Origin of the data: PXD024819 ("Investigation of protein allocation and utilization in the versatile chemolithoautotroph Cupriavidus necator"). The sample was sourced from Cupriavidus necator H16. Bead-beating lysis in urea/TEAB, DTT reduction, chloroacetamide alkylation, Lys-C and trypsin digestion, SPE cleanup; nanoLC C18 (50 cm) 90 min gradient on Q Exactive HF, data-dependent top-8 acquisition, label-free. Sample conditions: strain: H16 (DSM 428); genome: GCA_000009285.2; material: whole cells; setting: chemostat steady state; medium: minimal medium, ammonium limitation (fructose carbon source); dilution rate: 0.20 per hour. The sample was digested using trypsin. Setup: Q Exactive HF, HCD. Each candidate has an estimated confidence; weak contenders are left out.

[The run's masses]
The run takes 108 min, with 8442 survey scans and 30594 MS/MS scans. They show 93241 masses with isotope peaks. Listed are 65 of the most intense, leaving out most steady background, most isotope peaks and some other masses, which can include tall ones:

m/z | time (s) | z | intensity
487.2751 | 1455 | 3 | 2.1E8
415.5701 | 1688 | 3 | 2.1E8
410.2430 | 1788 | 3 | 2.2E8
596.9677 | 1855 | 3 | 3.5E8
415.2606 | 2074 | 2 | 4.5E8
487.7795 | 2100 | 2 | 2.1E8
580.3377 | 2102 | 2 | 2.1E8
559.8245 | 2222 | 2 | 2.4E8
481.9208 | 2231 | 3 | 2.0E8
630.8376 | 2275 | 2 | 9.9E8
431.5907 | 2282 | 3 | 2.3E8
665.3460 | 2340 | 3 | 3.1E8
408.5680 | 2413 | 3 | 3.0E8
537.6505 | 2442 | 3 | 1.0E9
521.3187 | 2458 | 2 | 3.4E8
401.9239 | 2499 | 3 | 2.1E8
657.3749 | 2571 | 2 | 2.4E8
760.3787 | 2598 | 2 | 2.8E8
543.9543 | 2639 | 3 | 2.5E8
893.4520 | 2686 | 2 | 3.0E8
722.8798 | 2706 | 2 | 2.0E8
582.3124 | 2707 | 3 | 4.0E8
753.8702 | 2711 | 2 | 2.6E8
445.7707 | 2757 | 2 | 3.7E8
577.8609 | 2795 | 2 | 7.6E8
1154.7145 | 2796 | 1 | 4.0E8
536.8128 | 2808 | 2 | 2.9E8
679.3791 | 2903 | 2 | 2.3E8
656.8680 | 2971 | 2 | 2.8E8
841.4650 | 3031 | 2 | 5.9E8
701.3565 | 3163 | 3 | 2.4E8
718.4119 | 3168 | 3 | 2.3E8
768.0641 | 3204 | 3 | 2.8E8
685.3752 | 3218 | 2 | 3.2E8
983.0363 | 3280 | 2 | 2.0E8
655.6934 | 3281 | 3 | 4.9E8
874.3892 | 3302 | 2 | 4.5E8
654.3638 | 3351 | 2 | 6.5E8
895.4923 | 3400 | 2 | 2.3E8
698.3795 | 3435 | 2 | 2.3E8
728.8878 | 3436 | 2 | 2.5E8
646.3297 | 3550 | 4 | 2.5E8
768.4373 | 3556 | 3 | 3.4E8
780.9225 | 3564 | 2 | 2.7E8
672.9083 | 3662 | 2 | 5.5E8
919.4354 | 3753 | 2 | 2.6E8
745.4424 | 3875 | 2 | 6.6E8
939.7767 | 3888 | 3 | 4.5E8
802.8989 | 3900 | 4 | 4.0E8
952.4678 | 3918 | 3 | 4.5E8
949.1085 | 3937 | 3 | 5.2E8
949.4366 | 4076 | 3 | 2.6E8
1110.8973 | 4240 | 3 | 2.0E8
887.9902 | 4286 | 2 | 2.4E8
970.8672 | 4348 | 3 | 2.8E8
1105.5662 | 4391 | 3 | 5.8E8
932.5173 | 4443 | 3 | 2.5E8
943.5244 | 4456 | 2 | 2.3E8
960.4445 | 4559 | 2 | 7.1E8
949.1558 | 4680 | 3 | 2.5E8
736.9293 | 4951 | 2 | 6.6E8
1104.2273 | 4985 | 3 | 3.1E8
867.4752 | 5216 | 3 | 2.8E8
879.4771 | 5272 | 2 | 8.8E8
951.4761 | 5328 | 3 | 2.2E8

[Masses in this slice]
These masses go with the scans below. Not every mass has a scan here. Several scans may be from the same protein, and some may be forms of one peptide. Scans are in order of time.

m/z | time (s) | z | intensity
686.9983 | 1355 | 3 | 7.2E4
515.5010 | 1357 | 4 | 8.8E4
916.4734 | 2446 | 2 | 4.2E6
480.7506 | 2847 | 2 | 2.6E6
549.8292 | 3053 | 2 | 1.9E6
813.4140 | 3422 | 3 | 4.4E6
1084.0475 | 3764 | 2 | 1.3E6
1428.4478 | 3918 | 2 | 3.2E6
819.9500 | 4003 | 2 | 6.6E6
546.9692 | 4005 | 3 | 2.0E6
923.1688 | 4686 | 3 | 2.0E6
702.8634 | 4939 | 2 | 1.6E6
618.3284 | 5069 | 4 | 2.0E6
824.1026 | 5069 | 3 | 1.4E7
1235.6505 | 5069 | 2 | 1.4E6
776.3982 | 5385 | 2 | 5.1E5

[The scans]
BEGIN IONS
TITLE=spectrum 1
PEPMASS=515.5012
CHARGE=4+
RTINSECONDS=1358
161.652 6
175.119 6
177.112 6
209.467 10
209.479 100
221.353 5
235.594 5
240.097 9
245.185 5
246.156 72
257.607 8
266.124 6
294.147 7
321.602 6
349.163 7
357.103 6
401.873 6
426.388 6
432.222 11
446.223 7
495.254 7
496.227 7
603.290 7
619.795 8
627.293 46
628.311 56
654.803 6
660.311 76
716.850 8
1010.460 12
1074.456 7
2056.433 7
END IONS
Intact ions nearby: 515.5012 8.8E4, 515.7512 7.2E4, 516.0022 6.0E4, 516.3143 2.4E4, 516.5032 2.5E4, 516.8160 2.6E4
Best match: HQTM(ox)LINENRLNM(ox)ADAR - near certain
Source protein: Probable Fe(2+)-trafficking protein (H16_A2344, Q0K981)
Identified fragments: 175.119 is y1, 246.156 is y2, 257.607 is b4++, 266.124 is b2, 349.163 is b3-H2O, 432.222 is y4, 603.290 is y10++, 627.293 is b5, 628.311 is y11-CH4SO++, 660.311 is y11++, 716.850 is y12++

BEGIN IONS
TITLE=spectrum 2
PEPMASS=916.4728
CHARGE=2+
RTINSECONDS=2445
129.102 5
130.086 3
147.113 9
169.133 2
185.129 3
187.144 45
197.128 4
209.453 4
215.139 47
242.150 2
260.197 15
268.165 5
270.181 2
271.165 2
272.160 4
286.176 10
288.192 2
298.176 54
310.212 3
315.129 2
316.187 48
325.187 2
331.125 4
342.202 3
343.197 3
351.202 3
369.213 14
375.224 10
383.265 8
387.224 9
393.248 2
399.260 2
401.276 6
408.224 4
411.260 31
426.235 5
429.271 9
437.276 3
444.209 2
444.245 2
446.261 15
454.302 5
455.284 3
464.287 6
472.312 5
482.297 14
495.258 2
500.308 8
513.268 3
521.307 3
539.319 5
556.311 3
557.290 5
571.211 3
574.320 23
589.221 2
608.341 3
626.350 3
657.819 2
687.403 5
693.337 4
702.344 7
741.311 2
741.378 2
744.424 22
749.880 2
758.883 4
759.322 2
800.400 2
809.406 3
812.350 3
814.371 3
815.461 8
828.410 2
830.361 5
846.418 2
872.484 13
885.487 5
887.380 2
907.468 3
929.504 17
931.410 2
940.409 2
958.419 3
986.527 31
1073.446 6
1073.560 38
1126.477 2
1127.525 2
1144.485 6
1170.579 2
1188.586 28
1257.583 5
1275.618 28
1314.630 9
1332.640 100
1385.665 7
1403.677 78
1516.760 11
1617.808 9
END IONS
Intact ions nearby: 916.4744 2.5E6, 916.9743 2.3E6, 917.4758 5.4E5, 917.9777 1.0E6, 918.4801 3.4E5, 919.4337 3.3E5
Best match: TLTIAGSDSGGGAGIQADLK - near certain
Source protein: hydroxymethylpyrimidine kinase (thiD, Q0KF26)
Identified fragments: 129.102 is y1-H2O, 130.086 is y1-NH3, 147.113 is y1, 185.129 is int IA, 187.144 is a2, 197.128 is b2-H2O, 215.139 is b2, 242.150 is int IQ, 260.197 is y2, 268.165 is int TIA-H2O, 286.176 is int TIA, 288.192 is a3, 298.176 is b3-H2O, 315.129 is int QAD, 316.187 is b3, 331.125 is int AGSD, 343.197 is int TIAG, 375.224 is y3, 399.260 is int LTIA, 401.276 is a4, 411.260 is b4-H2O, 429.271 is b4, 446.261 is y4, 472.312 is a5, 482.297 is b5-H2O, 500.308 is b5, 539.319 is b6-H2O, 556.311 is y5-H2O, 557.290 is y5-NH3, 574.320 is y5, 626.350 is b7-H2O, 657.819 is y15-H2O++, 687.403 is y6, 693.337 is y16-H2O++, 702.344 is y16++, 741.378 is b8-H2O, 744.424 is y7, 749.880 is y17-H2O++, 758.883 is y17++, 800.400 is y18-H2O++, 809.406 is y18++, 815.461 is y8, 828.410 is b9-H2O, 846.418 is b9, 872.484 is y9, 907.468 is precursor-H2O++, 929.504 is y10, 986.527 is y11, 1073.560 is y12, 1127.525 is b14-H2O, 1170.579 is y13-H2O, 1188.586 is y13, 1275.618 is y14, 1314.630 is y15-H2O, 1332.640 is y15, 1385.665 is y16-H2O, 1403.677 is y16, 1516.760 is y17, 1617.808 is y18

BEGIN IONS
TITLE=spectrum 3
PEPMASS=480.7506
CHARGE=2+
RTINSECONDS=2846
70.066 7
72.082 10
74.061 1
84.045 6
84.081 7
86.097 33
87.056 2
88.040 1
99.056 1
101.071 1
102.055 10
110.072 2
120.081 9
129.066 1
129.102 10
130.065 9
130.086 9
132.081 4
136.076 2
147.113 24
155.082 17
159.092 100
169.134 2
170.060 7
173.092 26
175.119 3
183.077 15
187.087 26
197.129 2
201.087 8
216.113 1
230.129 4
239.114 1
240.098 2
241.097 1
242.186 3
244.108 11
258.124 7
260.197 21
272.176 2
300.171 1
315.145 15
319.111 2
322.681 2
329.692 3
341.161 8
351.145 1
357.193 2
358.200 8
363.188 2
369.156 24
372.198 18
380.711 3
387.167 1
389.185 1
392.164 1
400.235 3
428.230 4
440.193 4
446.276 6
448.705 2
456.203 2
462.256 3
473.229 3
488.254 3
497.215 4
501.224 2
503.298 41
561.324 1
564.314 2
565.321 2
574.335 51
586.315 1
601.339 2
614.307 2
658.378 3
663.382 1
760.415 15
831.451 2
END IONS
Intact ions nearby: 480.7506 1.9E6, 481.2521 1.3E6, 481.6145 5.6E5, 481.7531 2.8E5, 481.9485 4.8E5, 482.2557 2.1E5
Best match: EAWAGWLK - near certain
Source protein: Probable Fe(2+)-trafficking protein (H16_A2344, Q0K981)
Identified fragments: 84.045 is Imm-E-H2O, 84.081 is Imm-K-NH3, 86.097 is Imm-L/I, 101.071 is int AG-CO, 102.055 is a1, 129.066 is int AG, 129.102 is y1-H2O, 130.086 is y1-NH3, 147.113 is y1, 159.092 is Imm-W, 173.092 is a2, 183.077 is b2-H2O, 201.087 is b2, 216.113 is int GW-CO, 230.129 is int AW-CO, 242.186 is y2-H2O, 244.108 is int GW, 258.124 is int AW, 260.197 is y2, 272.176 is int WL-CO, 300.171 is int WL, 315.145 is int WAG, 357.193 is int GWL, 369.156 is b3-H2O, 372.198 is y6-NH3++, 380.711 is y6++, 387.167 is b3, 428.230 is int AGWL, 440.193 is b4-H2O, 446.276 is y3, 497.215 is b5-H2O, 501.224 is int WAGW, 503.298 is y4, 574.335 is y5, 760.415 is y6, 831.451 is y7

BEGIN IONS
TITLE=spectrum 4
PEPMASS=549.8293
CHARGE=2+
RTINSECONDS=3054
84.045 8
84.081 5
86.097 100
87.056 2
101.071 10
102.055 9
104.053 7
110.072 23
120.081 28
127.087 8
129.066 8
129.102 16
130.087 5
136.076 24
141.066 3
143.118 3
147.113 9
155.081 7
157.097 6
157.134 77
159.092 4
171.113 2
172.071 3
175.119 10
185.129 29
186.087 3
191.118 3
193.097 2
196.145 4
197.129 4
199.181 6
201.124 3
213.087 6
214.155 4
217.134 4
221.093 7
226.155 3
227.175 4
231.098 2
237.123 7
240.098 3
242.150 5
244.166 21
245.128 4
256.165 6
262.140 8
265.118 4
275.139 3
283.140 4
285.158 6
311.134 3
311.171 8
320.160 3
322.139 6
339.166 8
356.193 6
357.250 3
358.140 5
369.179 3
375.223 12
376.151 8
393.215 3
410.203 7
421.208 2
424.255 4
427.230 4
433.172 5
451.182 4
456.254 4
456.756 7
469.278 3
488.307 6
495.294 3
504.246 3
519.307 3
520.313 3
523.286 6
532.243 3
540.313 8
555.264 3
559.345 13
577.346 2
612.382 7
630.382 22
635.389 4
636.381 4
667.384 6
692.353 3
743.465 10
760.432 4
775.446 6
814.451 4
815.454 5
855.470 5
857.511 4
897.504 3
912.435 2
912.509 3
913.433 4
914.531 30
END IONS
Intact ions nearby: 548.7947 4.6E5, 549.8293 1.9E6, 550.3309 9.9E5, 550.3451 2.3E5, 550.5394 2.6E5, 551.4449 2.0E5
Best match: ALGNLAAILDK - near certain
Source protein: DUF1993 domain-containing protein (H16_A1926, Q0KAE4)
Identified fragments: 84.081 is Imm-K-NH3, 86.097 is Imm-L/I, 87.056 is Imm-N, 129.102 is y1-H2O, 130.087 is y1-NH3, 143.118 is int LG-CO, 147.113 is y1, 157.134 is a2, 171.113 is int LG, 172.071 is int GN, 185.129 is b2, 199.181 is int IL-CO, 214.155 is a3, 227.175 is int IL, 242.150 is b3, 256.165 is int LAA, 262.140 is y2, 285.158 is int LGN, 339.166 is b4-NH3, 356.193 is b4, 375.223 is y3, 469.278 is b5, 488.307 is y4, 523.286 is b6-NH3, 540.313 is b6, 559.345 is y5, 630.382 is y6, 743.465 is y7, 857.511 is y8, 897.504 is y9-NH3, 914.531 is y9

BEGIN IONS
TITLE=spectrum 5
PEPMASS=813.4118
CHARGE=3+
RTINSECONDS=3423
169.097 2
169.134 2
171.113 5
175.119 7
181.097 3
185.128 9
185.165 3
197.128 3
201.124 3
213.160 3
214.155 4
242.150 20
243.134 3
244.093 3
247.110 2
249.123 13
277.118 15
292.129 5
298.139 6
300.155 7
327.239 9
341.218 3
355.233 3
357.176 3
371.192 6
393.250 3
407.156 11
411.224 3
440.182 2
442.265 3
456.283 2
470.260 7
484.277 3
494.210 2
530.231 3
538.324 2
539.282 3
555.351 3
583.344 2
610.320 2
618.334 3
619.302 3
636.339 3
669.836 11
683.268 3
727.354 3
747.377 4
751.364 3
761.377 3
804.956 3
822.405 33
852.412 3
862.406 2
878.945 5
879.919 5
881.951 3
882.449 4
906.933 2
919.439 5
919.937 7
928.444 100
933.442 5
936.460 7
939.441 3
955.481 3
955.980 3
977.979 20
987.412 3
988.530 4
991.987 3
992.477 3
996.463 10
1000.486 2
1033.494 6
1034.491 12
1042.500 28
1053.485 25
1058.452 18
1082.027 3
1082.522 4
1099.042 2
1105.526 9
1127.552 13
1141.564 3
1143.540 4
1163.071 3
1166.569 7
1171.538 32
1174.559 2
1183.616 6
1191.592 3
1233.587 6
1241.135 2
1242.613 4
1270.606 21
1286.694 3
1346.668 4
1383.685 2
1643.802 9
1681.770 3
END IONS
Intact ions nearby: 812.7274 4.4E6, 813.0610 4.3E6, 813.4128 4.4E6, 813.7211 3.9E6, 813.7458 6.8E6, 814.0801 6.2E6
Best match: LAGIEVPSFADTETTFAELRDR - near certain
Source protein: DUF1993 domain-containing protein (H16_A1926, Q0KAE4)
Identified fragments: 175.119 is y1, 185.128 is b2, 214.155 is a3, 242.150 is b3, 300.155 is int GIE, 327.239 is a4, 355.233 is b4, 371.192 is int AGIE, 456.283 is a5, 484.277 is b5, 555.351 is a6, 583.344 is b6, 669.836 is y11++, 727.354 is y12++, 879.919 is y15++, 919.439 is y16-H2O++, 919.937 is y16-NH3++, 928.444 is y16++, 977.979 is y17++, 1033.494 is y18-H2O++, 1042.500 is y18++, 1099.042 is y19++, 1127.552 is y20++, 1163.071 is y21++

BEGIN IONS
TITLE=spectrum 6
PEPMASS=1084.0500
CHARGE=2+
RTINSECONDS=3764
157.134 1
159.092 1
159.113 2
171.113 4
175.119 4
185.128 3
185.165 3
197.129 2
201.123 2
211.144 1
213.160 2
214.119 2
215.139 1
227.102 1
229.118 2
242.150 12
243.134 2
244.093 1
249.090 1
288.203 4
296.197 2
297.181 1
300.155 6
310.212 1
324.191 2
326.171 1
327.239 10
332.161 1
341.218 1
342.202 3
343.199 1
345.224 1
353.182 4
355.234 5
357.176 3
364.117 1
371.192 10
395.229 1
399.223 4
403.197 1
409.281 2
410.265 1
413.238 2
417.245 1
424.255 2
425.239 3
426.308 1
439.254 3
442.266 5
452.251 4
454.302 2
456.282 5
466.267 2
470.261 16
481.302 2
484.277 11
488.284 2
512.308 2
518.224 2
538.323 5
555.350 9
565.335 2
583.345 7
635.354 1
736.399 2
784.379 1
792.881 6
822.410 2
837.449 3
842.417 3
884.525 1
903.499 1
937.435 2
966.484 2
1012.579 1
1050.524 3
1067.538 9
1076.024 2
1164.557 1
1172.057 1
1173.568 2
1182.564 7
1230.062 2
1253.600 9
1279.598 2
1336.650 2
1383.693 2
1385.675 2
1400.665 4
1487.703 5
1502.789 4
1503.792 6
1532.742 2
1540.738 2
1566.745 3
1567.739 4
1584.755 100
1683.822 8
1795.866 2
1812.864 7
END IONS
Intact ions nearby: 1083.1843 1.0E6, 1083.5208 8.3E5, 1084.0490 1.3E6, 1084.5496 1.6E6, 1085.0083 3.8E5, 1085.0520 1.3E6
Compared with scan 5, this peptide measures about 271.13 Da lighter. The peaks in common include scan 5's b2, b3, b4, b5, b6 and y1. Moved by the same mass, divided by the ion's charge: scan 5's y16++ to 792.881 (y14++ here), y17++ to 842.417 (y15++ here).
Best match: LAGIEVPSFADTETTFAELR - near certain
Source protein: DUF1993 domain-containing protein (H16_A1926, Q0KAE4)
Identified fragments: 157.134 is a2, 171.113 is int GI, 175.119 is y1, 185.128 is b2, 197.129 is int VP, 201.123 is int EV-CO, 215.139 is int IE-CO, 229.118 is int EV, 242.150 is b3, 243.134 is int IE, 288.203 is y2, 300.155 is int GIE, 324.191 is int IEV-H2O, 326.171 is int EVP, 327.239 is a4, 332.161 is int PSF, 342.202 is int IEV, 355.234 is b4, 371.192 is int AGIE, 399.223 is int GIEV, 403.197 is int PSFA, 417.245 is y3, 439.254 is int IEVP, 456.282 is a5, 466.267 is b5-H2O, 484.277 is b5, 488.284 is y4, 518.224 is int PSFAD, 555.350 is a6, 565.335 is b6-H2O, 583.345 is b6, 635.354 is y5, 736.399 is y6, 792.881 is y14++, 837.449 is y7, 842.417 is y15++, 966.484 is y8, 1067.538 is y9, 1164.557 is y10-H2O, 1182.564 is y10, 1253.600 is y11, 1400.665 is y12, 1487.703 is y13, 1532.742 is b15, 1566.745 is y14-H2O, 1567.739 is y14-NH3, 1584.755 is y14, 1683.822 is y15, 1812.864 is y16

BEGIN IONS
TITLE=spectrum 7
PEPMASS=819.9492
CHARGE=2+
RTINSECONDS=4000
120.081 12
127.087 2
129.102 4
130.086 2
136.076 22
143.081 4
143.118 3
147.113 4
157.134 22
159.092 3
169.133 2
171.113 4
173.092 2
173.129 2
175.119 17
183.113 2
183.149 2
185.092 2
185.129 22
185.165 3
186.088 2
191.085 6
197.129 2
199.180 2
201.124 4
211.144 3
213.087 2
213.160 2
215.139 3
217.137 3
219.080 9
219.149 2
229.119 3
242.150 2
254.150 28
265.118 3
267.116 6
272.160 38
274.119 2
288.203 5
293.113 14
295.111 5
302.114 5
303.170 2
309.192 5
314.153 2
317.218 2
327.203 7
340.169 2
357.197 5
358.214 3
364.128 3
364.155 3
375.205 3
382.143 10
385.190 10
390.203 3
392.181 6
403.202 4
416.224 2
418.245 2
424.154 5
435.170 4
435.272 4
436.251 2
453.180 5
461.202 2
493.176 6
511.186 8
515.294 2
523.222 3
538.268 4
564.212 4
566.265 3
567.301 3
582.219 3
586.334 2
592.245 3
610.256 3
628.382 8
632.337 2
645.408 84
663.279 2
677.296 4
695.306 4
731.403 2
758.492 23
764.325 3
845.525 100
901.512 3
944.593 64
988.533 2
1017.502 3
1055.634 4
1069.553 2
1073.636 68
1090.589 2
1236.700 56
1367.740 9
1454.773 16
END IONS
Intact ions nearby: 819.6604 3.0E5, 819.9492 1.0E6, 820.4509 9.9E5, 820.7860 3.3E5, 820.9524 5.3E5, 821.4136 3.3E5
Best match: ALSMYEVSIPLFIR - near certain
Source protein: DUF1993 domain-containing protein (H16_A1926, Q0KAE4)
Identified fragments: 120.081 is Imm-F, 136.076 is Imm-Y, 157.134 is a2, 173.129 is int LS-CO, 175.119 is y1, 183.113 is int LS-H2O, 183.149 is int IP-CO, 185.129 is b2, 191.085 is int SM-CO, 201.124 is int LS, 211.144 is int IP, 219.080 is int SM, 229.119 is int EV, 254.150 is b3-H2O, 265.118 is int YE-CO, 267.116 is int MY-CO, 272.160 is b3, 288.203 is y2, 293.113 is int YE, 295.111 is int MY, 358.214 is int PLF, 375.205 is a4, 382.143 is int SMY, 385.190 is b4-H2O, 392.181 is int YEV, 403.202 is b4, 418.245 is y3-NH3, 424.154 is int MYE, 435.272 is y3, 511.186 is int SMYE, 523.222 is int MYEV, 538.268 is a5, 566.265 is b5, 628.382 is y5-NH3, 645.408 is y5, 677.296 is b6-H2O, 695.306 is b6, 758.492 is y6, 845.525 is y7, 944.593 is y8, 1055.634 is y9-H2O, 1073.636 is y9, 1236.700 is y10, 1367.740 is y11, 1454.773 is y12

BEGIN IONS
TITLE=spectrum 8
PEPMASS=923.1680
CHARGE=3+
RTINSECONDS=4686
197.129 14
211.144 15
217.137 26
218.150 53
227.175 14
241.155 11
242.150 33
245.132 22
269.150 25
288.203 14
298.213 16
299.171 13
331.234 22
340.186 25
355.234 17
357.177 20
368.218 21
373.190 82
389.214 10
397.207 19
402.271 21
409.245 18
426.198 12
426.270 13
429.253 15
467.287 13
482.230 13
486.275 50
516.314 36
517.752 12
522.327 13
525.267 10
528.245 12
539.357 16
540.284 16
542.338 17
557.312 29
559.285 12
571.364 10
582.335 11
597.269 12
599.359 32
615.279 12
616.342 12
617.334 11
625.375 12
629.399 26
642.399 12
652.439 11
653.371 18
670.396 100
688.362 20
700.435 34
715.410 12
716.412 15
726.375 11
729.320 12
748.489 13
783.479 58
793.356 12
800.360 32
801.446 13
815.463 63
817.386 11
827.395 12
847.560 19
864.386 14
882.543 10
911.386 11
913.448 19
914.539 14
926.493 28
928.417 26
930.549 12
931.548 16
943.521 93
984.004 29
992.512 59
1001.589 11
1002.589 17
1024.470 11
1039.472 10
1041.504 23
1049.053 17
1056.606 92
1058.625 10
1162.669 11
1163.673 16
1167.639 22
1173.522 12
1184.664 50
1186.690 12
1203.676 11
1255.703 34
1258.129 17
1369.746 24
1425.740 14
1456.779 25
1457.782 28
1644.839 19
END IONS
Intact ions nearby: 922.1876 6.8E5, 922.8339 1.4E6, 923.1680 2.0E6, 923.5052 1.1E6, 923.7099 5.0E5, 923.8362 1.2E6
Best match: MLQLLALPLEGMSNAQLQDALNAIAK with an M+1 precursor - near certain
Source protein: Arsenate reductase ArsC (H16_A2177, Q0K9P7)
Identified fragments: 211.144 is int LP, 217.137 is a2, 218.150 is y2, 227.175 is int LL, 242.150 is int LQ, 245.132 is b2, 298.213 is int LLA, 299.171 is int ALN, 331.234 is y3, 340.186 is int PLE, 355.234 is int LQL, 357.177 is int LQD, 373.190 is b3, 397.207 is int PLEG, 402.271 is y4, 426.270 is int QLLA, 486.275 is b4, 516.314 is y5, 528.245 is int PLEGM, 571.364 is a5, 582.335 is b5-NH3, 599.359 is b5, 615.279 is int PLEGMS, 629.399 is y6, 642.399 is a6, 653.371 is b6-NH3, 670.396 is b6, 700.435 is y7, 783.479 is b7, 815.463 is y8, 926.493 is y9-NH3, 943.521 is y9, 984.004 is y19-NH3++, 992.512 is y19++, 1049.053 is y20++, 1056.606 is y10, 1167.639 is y11-NH3, 1184.664 is y11, 1255.703 is y12, 1369.746 is y13, 1456.779 is y14, 1457.782 is y14 iso1, 1644.839 is y16

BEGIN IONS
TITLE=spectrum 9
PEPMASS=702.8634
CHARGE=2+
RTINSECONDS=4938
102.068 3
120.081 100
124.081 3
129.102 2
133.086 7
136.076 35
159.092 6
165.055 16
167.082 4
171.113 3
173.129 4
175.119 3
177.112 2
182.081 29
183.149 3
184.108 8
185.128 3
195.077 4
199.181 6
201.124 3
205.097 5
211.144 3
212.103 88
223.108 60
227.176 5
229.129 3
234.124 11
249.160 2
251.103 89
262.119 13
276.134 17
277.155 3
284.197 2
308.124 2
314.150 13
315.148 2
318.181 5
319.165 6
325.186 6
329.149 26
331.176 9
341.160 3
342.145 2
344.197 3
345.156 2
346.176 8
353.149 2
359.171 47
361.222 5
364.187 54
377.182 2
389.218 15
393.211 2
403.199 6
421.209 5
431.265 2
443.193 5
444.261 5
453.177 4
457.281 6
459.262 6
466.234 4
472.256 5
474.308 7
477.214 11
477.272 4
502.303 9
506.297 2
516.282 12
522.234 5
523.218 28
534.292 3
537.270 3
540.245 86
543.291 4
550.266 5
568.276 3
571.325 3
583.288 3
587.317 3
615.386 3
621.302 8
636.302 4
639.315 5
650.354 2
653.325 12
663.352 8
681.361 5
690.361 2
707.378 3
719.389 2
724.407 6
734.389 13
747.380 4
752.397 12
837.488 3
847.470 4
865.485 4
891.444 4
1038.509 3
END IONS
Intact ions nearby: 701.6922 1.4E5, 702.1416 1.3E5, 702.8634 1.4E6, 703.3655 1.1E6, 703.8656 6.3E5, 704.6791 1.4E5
Best match: SYLLGFALPNFY - near certain
Source protein: DUF1993 domain-containing protein (H16_A1926, Q0KAE4)
Identified fragments: 120.081 is Imm-F, 136.076 is Imm-Y, 171.113 is int LG, 182.081 is y1, 183.149 is int LP-CO, 184.108 is int PN-CO, 185.128 is int AL, 199.181 is int LL-CO, 205.097 is int GF, 211.144 is int LP, 212.103 is int PN, 223.108 is a2, 227.176 is int LL, 234.124 is int NF-CO, 249.160 is int YL-CO, 251.103 is b2, 262.119 is int NF, 276.134 is int GFA, 277.155 is int YL, 284.197 is int LLG, 318.181 is int LGF, 325.186 is int LPN, 329.149 is y2, 346.176 is b3-H2O, 359.171 is int PNF, 364.187 is b3, 389.218 is int LGFA, 431.265 is int LLGF, 443.193 is y3, 459.262 is b4-H2O, 472.256 is int LPNF, 477.272 is b4, 506.297 is a5, 516.282 is b5-H2O, 522.234 is y4-H2O, 523.218 is y4-NH3, 534.292 is b5, 540.245 is y4, 636.302 is y5-NH3, 653.325 is y5, 663.352 is b6-H2O, 681.361 is b6, 724.407 is a7, 734.389 is b7-H2O, 752.397 is b7, 837.488 is a8, 847.470 is b8-H2O, 865.485 is b8

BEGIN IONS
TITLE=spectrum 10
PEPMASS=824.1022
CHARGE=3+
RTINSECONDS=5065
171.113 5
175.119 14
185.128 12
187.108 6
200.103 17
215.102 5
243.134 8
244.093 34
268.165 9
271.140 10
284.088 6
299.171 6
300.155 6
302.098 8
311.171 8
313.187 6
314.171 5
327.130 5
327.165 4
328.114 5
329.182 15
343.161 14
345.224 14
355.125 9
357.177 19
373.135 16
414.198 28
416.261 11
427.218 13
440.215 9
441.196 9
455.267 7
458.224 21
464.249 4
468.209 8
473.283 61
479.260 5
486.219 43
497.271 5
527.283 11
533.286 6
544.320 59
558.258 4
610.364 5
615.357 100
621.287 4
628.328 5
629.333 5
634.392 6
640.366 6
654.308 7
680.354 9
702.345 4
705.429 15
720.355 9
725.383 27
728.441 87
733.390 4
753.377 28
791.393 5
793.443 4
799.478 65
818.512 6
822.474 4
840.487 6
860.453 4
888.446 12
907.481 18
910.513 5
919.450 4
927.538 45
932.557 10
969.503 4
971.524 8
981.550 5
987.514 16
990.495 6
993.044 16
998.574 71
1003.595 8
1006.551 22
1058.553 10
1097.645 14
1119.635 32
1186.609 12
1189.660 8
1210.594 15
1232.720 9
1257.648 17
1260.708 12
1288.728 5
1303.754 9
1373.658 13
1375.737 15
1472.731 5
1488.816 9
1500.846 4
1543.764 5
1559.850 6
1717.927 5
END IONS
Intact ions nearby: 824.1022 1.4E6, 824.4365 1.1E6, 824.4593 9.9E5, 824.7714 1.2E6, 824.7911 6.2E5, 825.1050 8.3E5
Best match: GDALEPAVGTALDYVAQAIAAGAGLR - near certain
Source protein: hydroxymethylpyrimidine kinase (thiD, Q0KF26)
Identified fragments: 171.113 is int AV, 175.119 is y1, 185.128 is int AL, 200.103 is int AQ, 243.134 is int LE, 244.093 is b3, 268.165 is int PAV, 271.140 is int AQA, 299.171 is int VAQ, 300.155 is int DAL, 313.187 is int QAI, 314.171 is int ALE, 329.182 is a4, 345.224 is y3, 357.177 is b4, 416.261 is y4, 458.224 is a5, 468.209 is b5-H2O, 473.283 is y5, 486.219 is b5, 497.271 is int PAVGTA, 544.320 is y6, 615.357 is y7, 654.308 is b7, 725.383 is a8, 728.441 is y8, 753.377 is b8, 799.478 is y9, 910.513 is y10-NH3, 927.538 is y10, 981.550 is y11-NH3, 993.044 is y21++, 998.574 is y11, 1097.645 is y12, 1210.594 is b13, 1260.708 is y13, 1373.658 is b14, 1375.737 is y14, 1472.731 is b15, 1488.816 is y15, 1543.764 is b16, 1559.850 is y16, 1717.927 is y18

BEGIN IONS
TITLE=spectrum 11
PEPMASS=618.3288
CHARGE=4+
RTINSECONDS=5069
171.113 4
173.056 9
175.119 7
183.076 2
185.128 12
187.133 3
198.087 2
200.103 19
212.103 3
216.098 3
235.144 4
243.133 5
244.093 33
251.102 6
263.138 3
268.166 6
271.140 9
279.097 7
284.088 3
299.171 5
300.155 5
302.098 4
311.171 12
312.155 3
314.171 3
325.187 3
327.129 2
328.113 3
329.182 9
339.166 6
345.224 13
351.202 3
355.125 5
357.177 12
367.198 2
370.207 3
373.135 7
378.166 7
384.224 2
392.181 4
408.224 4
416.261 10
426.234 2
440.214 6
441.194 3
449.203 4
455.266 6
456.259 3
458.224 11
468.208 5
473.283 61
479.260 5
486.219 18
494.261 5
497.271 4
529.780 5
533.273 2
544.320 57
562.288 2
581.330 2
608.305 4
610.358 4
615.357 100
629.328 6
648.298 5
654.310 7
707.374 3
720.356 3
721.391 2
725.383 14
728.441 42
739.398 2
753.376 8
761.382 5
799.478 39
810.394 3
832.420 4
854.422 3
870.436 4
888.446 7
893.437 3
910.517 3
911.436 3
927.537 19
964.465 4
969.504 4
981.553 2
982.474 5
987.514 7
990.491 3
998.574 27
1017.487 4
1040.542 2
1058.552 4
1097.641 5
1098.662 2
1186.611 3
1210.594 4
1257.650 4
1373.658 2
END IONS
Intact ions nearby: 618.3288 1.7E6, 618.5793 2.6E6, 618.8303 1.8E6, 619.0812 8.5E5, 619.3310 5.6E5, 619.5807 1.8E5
Same neutral mass as scan 10, at another charge and at about the same time. Shared peaks include that scan's y5, y6, y7, y8, y9, y10, y11 and y12.
Best match: GDALEPAVGTALDYVAQAIAAGAGLR - near certain
Source protein: hydroxymethylpyrimidine kinase (thiD, Q0KF26)
Identified fragments: 171.113 is int AV, 173.056 is b2, 175.119 is y1, 185.128 is int AL, 200.103 is int AQ, 216.098 is a3, 235.144 is int YV-CO, 243.133 is int LE, 244.093 is b3, 251.102 is int DY-CO, 263.138 is int YV, 268.166 is int PAV, 271.140 is int AQA, 279.097 is int DY, 299.171 is int VAQ, 300.155 is int DAL, 314.171 is int ALE, 325.187 is int PAVG, 329.182 is a4, 339.166 is b4-H2O, 345.224 is y3, 357.177 is b4, 370.207 is int VAQA, 378.166 is int DYV, 384.224 is int AQAI, 392.181 is int LDY, 416.261 is y4, 426.234 is int PAVGT, 449.203 is int DYVA, 456.259 is y5-NH3, 458.224 is a5, 468.208 is b5-H2O, 473.283 is y5, 486.219 is b5, 497.271 is int PAVGTA, 544.320 is y6, 615.357 is y7, 654.310 is b7, 725.383 is a8, 728.441 is y8, 753.376 is b8, 799.478 is y9, 810.394 is b9, 893.437 is b10-H2O, 910.517 is y10-NH3, 927.537 is y10, 964.465 is b11-H2O, 981.553 is y11-NH3, 998.574 is y11, 1097.641 is y12, 1210.594 is b13, 1373.658 is b14

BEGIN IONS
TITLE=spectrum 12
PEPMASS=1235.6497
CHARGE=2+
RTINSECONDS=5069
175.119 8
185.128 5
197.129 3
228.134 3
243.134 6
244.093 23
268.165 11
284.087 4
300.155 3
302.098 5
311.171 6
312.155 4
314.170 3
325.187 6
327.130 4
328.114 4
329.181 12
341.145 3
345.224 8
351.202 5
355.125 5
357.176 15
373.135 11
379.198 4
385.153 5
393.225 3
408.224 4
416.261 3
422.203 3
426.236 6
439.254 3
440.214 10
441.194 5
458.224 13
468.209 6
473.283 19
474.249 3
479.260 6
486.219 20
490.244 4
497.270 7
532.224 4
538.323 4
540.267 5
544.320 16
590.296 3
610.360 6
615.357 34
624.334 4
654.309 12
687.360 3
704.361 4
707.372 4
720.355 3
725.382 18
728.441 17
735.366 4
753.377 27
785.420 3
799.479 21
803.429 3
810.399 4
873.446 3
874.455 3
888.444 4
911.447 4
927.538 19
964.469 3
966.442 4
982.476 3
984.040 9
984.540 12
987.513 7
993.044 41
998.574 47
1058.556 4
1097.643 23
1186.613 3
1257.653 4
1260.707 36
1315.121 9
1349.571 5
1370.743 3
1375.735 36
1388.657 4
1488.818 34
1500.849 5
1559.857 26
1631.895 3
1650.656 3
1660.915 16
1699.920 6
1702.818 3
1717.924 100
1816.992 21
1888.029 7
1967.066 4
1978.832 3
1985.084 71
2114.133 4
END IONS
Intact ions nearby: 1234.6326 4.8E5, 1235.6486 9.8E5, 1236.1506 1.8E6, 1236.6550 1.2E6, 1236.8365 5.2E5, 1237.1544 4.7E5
Same neutral mass as scan 10, at another charge and at about the same time. Recurring here: that scan's y11, y12, y13, y14, y15, y16, y18 and y21++.
Best match: GDALEPAVGTALDYVAQAIAAGAGLR - near certain
Source protein: hydroxymethylpyrimidine kinase (thiD, Q0KF26)
Identified fragments: 175.119 is y1, 185.128 is int AL, 228.134 is int AVG, 243.134 is int LE, 244.093 is b3, 268.165 is int PAV, 300.155 is int DAL, 314.170 is int ALE, 325.187 is int PAVG, 329.181 is a4, 345.224 is y3, 357.176 is b4, 416.261 is y4, 426.236 is int PAVGT, 458.224 is a5, 468.209 is b5-H2O, 473.283 is y5, 486.219 is b5, 497.270 is int PAVGTA, 544.320 is y6, 615.357 is y7, 654.309 is b7, 725.382 is a8, 728.441 is y8, 735.366 is b8-H2O, 753.377 is b8, 799.479 is y9, 810.399 is b9, 911.447 is b10, 927.538 is y10, 964.469 is b11-H2O, 982.476 is b11, 984.040 is y21-H2O++, 984.540 is y21-NH3++, 993.044 is y21++, 998.574 is y11, 1097.643 is y12, 1260.707 is y13, 1375.735 is y14, 1488.818 is y15, 1559.857 is y16, 1660.915 is y17, 1699.920 is y18-H2O, 1717.924 is y18, 1816.992 is y19, 1888.029 is y20, 1967.066 is y21-H2O, 1985.084 is y21, 2114.133 is y22

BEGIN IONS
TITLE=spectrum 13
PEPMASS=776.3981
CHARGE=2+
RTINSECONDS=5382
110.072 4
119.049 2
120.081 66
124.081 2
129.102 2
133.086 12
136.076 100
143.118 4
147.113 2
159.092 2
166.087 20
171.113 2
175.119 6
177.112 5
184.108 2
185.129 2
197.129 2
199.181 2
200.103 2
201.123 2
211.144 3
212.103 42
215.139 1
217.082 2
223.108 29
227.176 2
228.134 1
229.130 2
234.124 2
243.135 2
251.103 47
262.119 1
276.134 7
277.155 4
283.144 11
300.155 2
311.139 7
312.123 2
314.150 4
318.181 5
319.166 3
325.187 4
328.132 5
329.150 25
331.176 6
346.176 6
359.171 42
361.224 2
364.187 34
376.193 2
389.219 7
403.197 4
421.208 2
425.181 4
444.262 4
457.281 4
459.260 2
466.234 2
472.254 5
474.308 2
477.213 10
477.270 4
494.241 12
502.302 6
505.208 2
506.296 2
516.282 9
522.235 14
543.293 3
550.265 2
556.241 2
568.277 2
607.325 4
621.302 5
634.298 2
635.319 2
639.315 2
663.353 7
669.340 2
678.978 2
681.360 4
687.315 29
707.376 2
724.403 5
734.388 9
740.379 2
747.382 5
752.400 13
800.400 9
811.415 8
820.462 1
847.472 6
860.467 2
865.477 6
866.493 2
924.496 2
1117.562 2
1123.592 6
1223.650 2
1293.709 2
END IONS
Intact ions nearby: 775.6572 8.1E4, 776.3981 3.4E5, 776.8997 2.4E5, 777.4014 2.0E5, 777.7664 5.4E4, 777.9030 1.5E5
Relative to scan 9, this peptide measures about 147.07 Da heavier. The peaks in common include that scan's b2, b3, b4, b6, b7 and b8. Shifted by that mass: that scan's y1 to 329.150 (y2 here), y4 to 687.315 (y5 here), y5 to 800.400 (y6 here).
Best match: SYLLGFALPNFYF - near certain
Source protein: DUF1993 domain-containing protein (H16_A1926, Q0KAE4)
Identified fragments: 120.081 is Imm-F, 136.076 is Imm-Y, 143.118 is int LG-CO, 166.087 is y1, 171.113 is int LG, 184.108 is int PN-CO, 185.129 is int AL, 199.181 is int LL-CO, 211.144 is int LP, 212.103 is int PN, 223.108 is a2, 227.176 is int LL, 234.124 is int NF-CO, 251.103 is b2, 262.119 is int NF, 276.134 is int GFA, 277.155 is int YL, 311.139 is y2-H2O, 318.181 is int LGF, 325.187 is int LPN, 329.150 is y2, 346.176 is b3-H2O, 359.171 is int PNF, 364.187 is b3, 389.219 is int LGFA, 425.181 is int NFY, 459.260 is b4-H2O, 472.254 is int LPNF, 477.270 is b4, 516.282 is b5-H2O, 522.235 is int PNFY, 663.353 is b6-H2O, 681.360 is b6, 687.315 is y5, 724.403 is a7, 734.388 is b7-H2O, 752.400 is b7, 800.400 is y6, 847.472 is b8-H2O, 865.477 is b8, 1223.650 is b11

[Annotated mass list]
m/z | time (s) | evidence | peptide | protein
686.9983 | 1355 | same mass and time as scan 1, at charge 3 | HQTM(ox)LINENRLNM(ox)ADAR | H16_A2344
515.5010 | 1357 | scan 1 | HQTM(ox)LINENRLNM(ox)ADAR | H16_A2344
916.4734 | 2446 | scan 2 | TLTIAGSDSGGGAGIQADLK | thiD
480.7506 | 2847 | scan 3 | EAWAGWLK | H16_A2344
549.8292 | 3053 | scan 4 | ALGNLAAILDK | DUF1993 domain-containing protein (Q0KAE4)
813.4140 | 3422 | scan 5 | LAGIEVPSFADTETTFAELRDR | DUF1993 domain-containing protein (Q0KAE4)
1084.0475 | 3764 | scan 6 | LAGIEVPSFADTETTFAELR | DUF1993 domain-containing protein (Q0KAE4)
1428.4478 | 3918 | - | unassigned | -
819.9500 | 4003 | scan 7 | ALSMYEVSIPLFIR | DUF1993 domain-containing protein (Q0KAE4)
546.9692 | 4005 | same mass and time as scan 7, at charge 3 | ALSMYEVSIPLFIR | DUF1993 domain-containing protein (Q0KAE4)
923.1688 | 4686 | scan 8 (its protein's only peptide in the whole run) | MLQLLALPLEGMSNAQLQDALNAIAK with an M+1 precursor | Arsenate reductase ArsC (Q0K9P7) (rests on one peptide)
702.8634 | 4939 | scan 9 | SYLLGFALPNFY | DUF1993 domain-containing protein (Q0KAE4)
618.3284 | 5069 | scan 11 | GDALEPAVGTALDYVAQAIAAGAGLR | thiD
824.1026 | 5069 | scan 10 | GDALEPAVGTALDYVAQAIAAGAGLR | thiD
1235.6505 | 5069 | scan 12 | GDALEPAVGTALDYVAQAIAAGAGLR | thiD
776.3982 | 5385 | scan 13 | SYLLGFALPNFYF | DUF1993 domain-containing protein (Q0KAE4)

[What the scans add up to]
- Scans 1 and 3: 2 peptides of Probable Fe(2+)-trafficking protein (H16_A2344, Q0K981). These scans cover residues 37-61 of its 90 residues.
- Scans 2, 10, 11 and 12: 2 peptides of hydroxymethylpyrimidine kinase (thiD, Q0KF26). These scans cover residues 23-42 and 247-272 of its 290 residues.
- Scans 4, 5, 6, 7, 9 and 13: 6 peptides of DUF1993 domain-containing protein (H16_A1926, Q0KAE4). These scans cover residues 2-26, 71-92 and 131-143 of its 168 residues.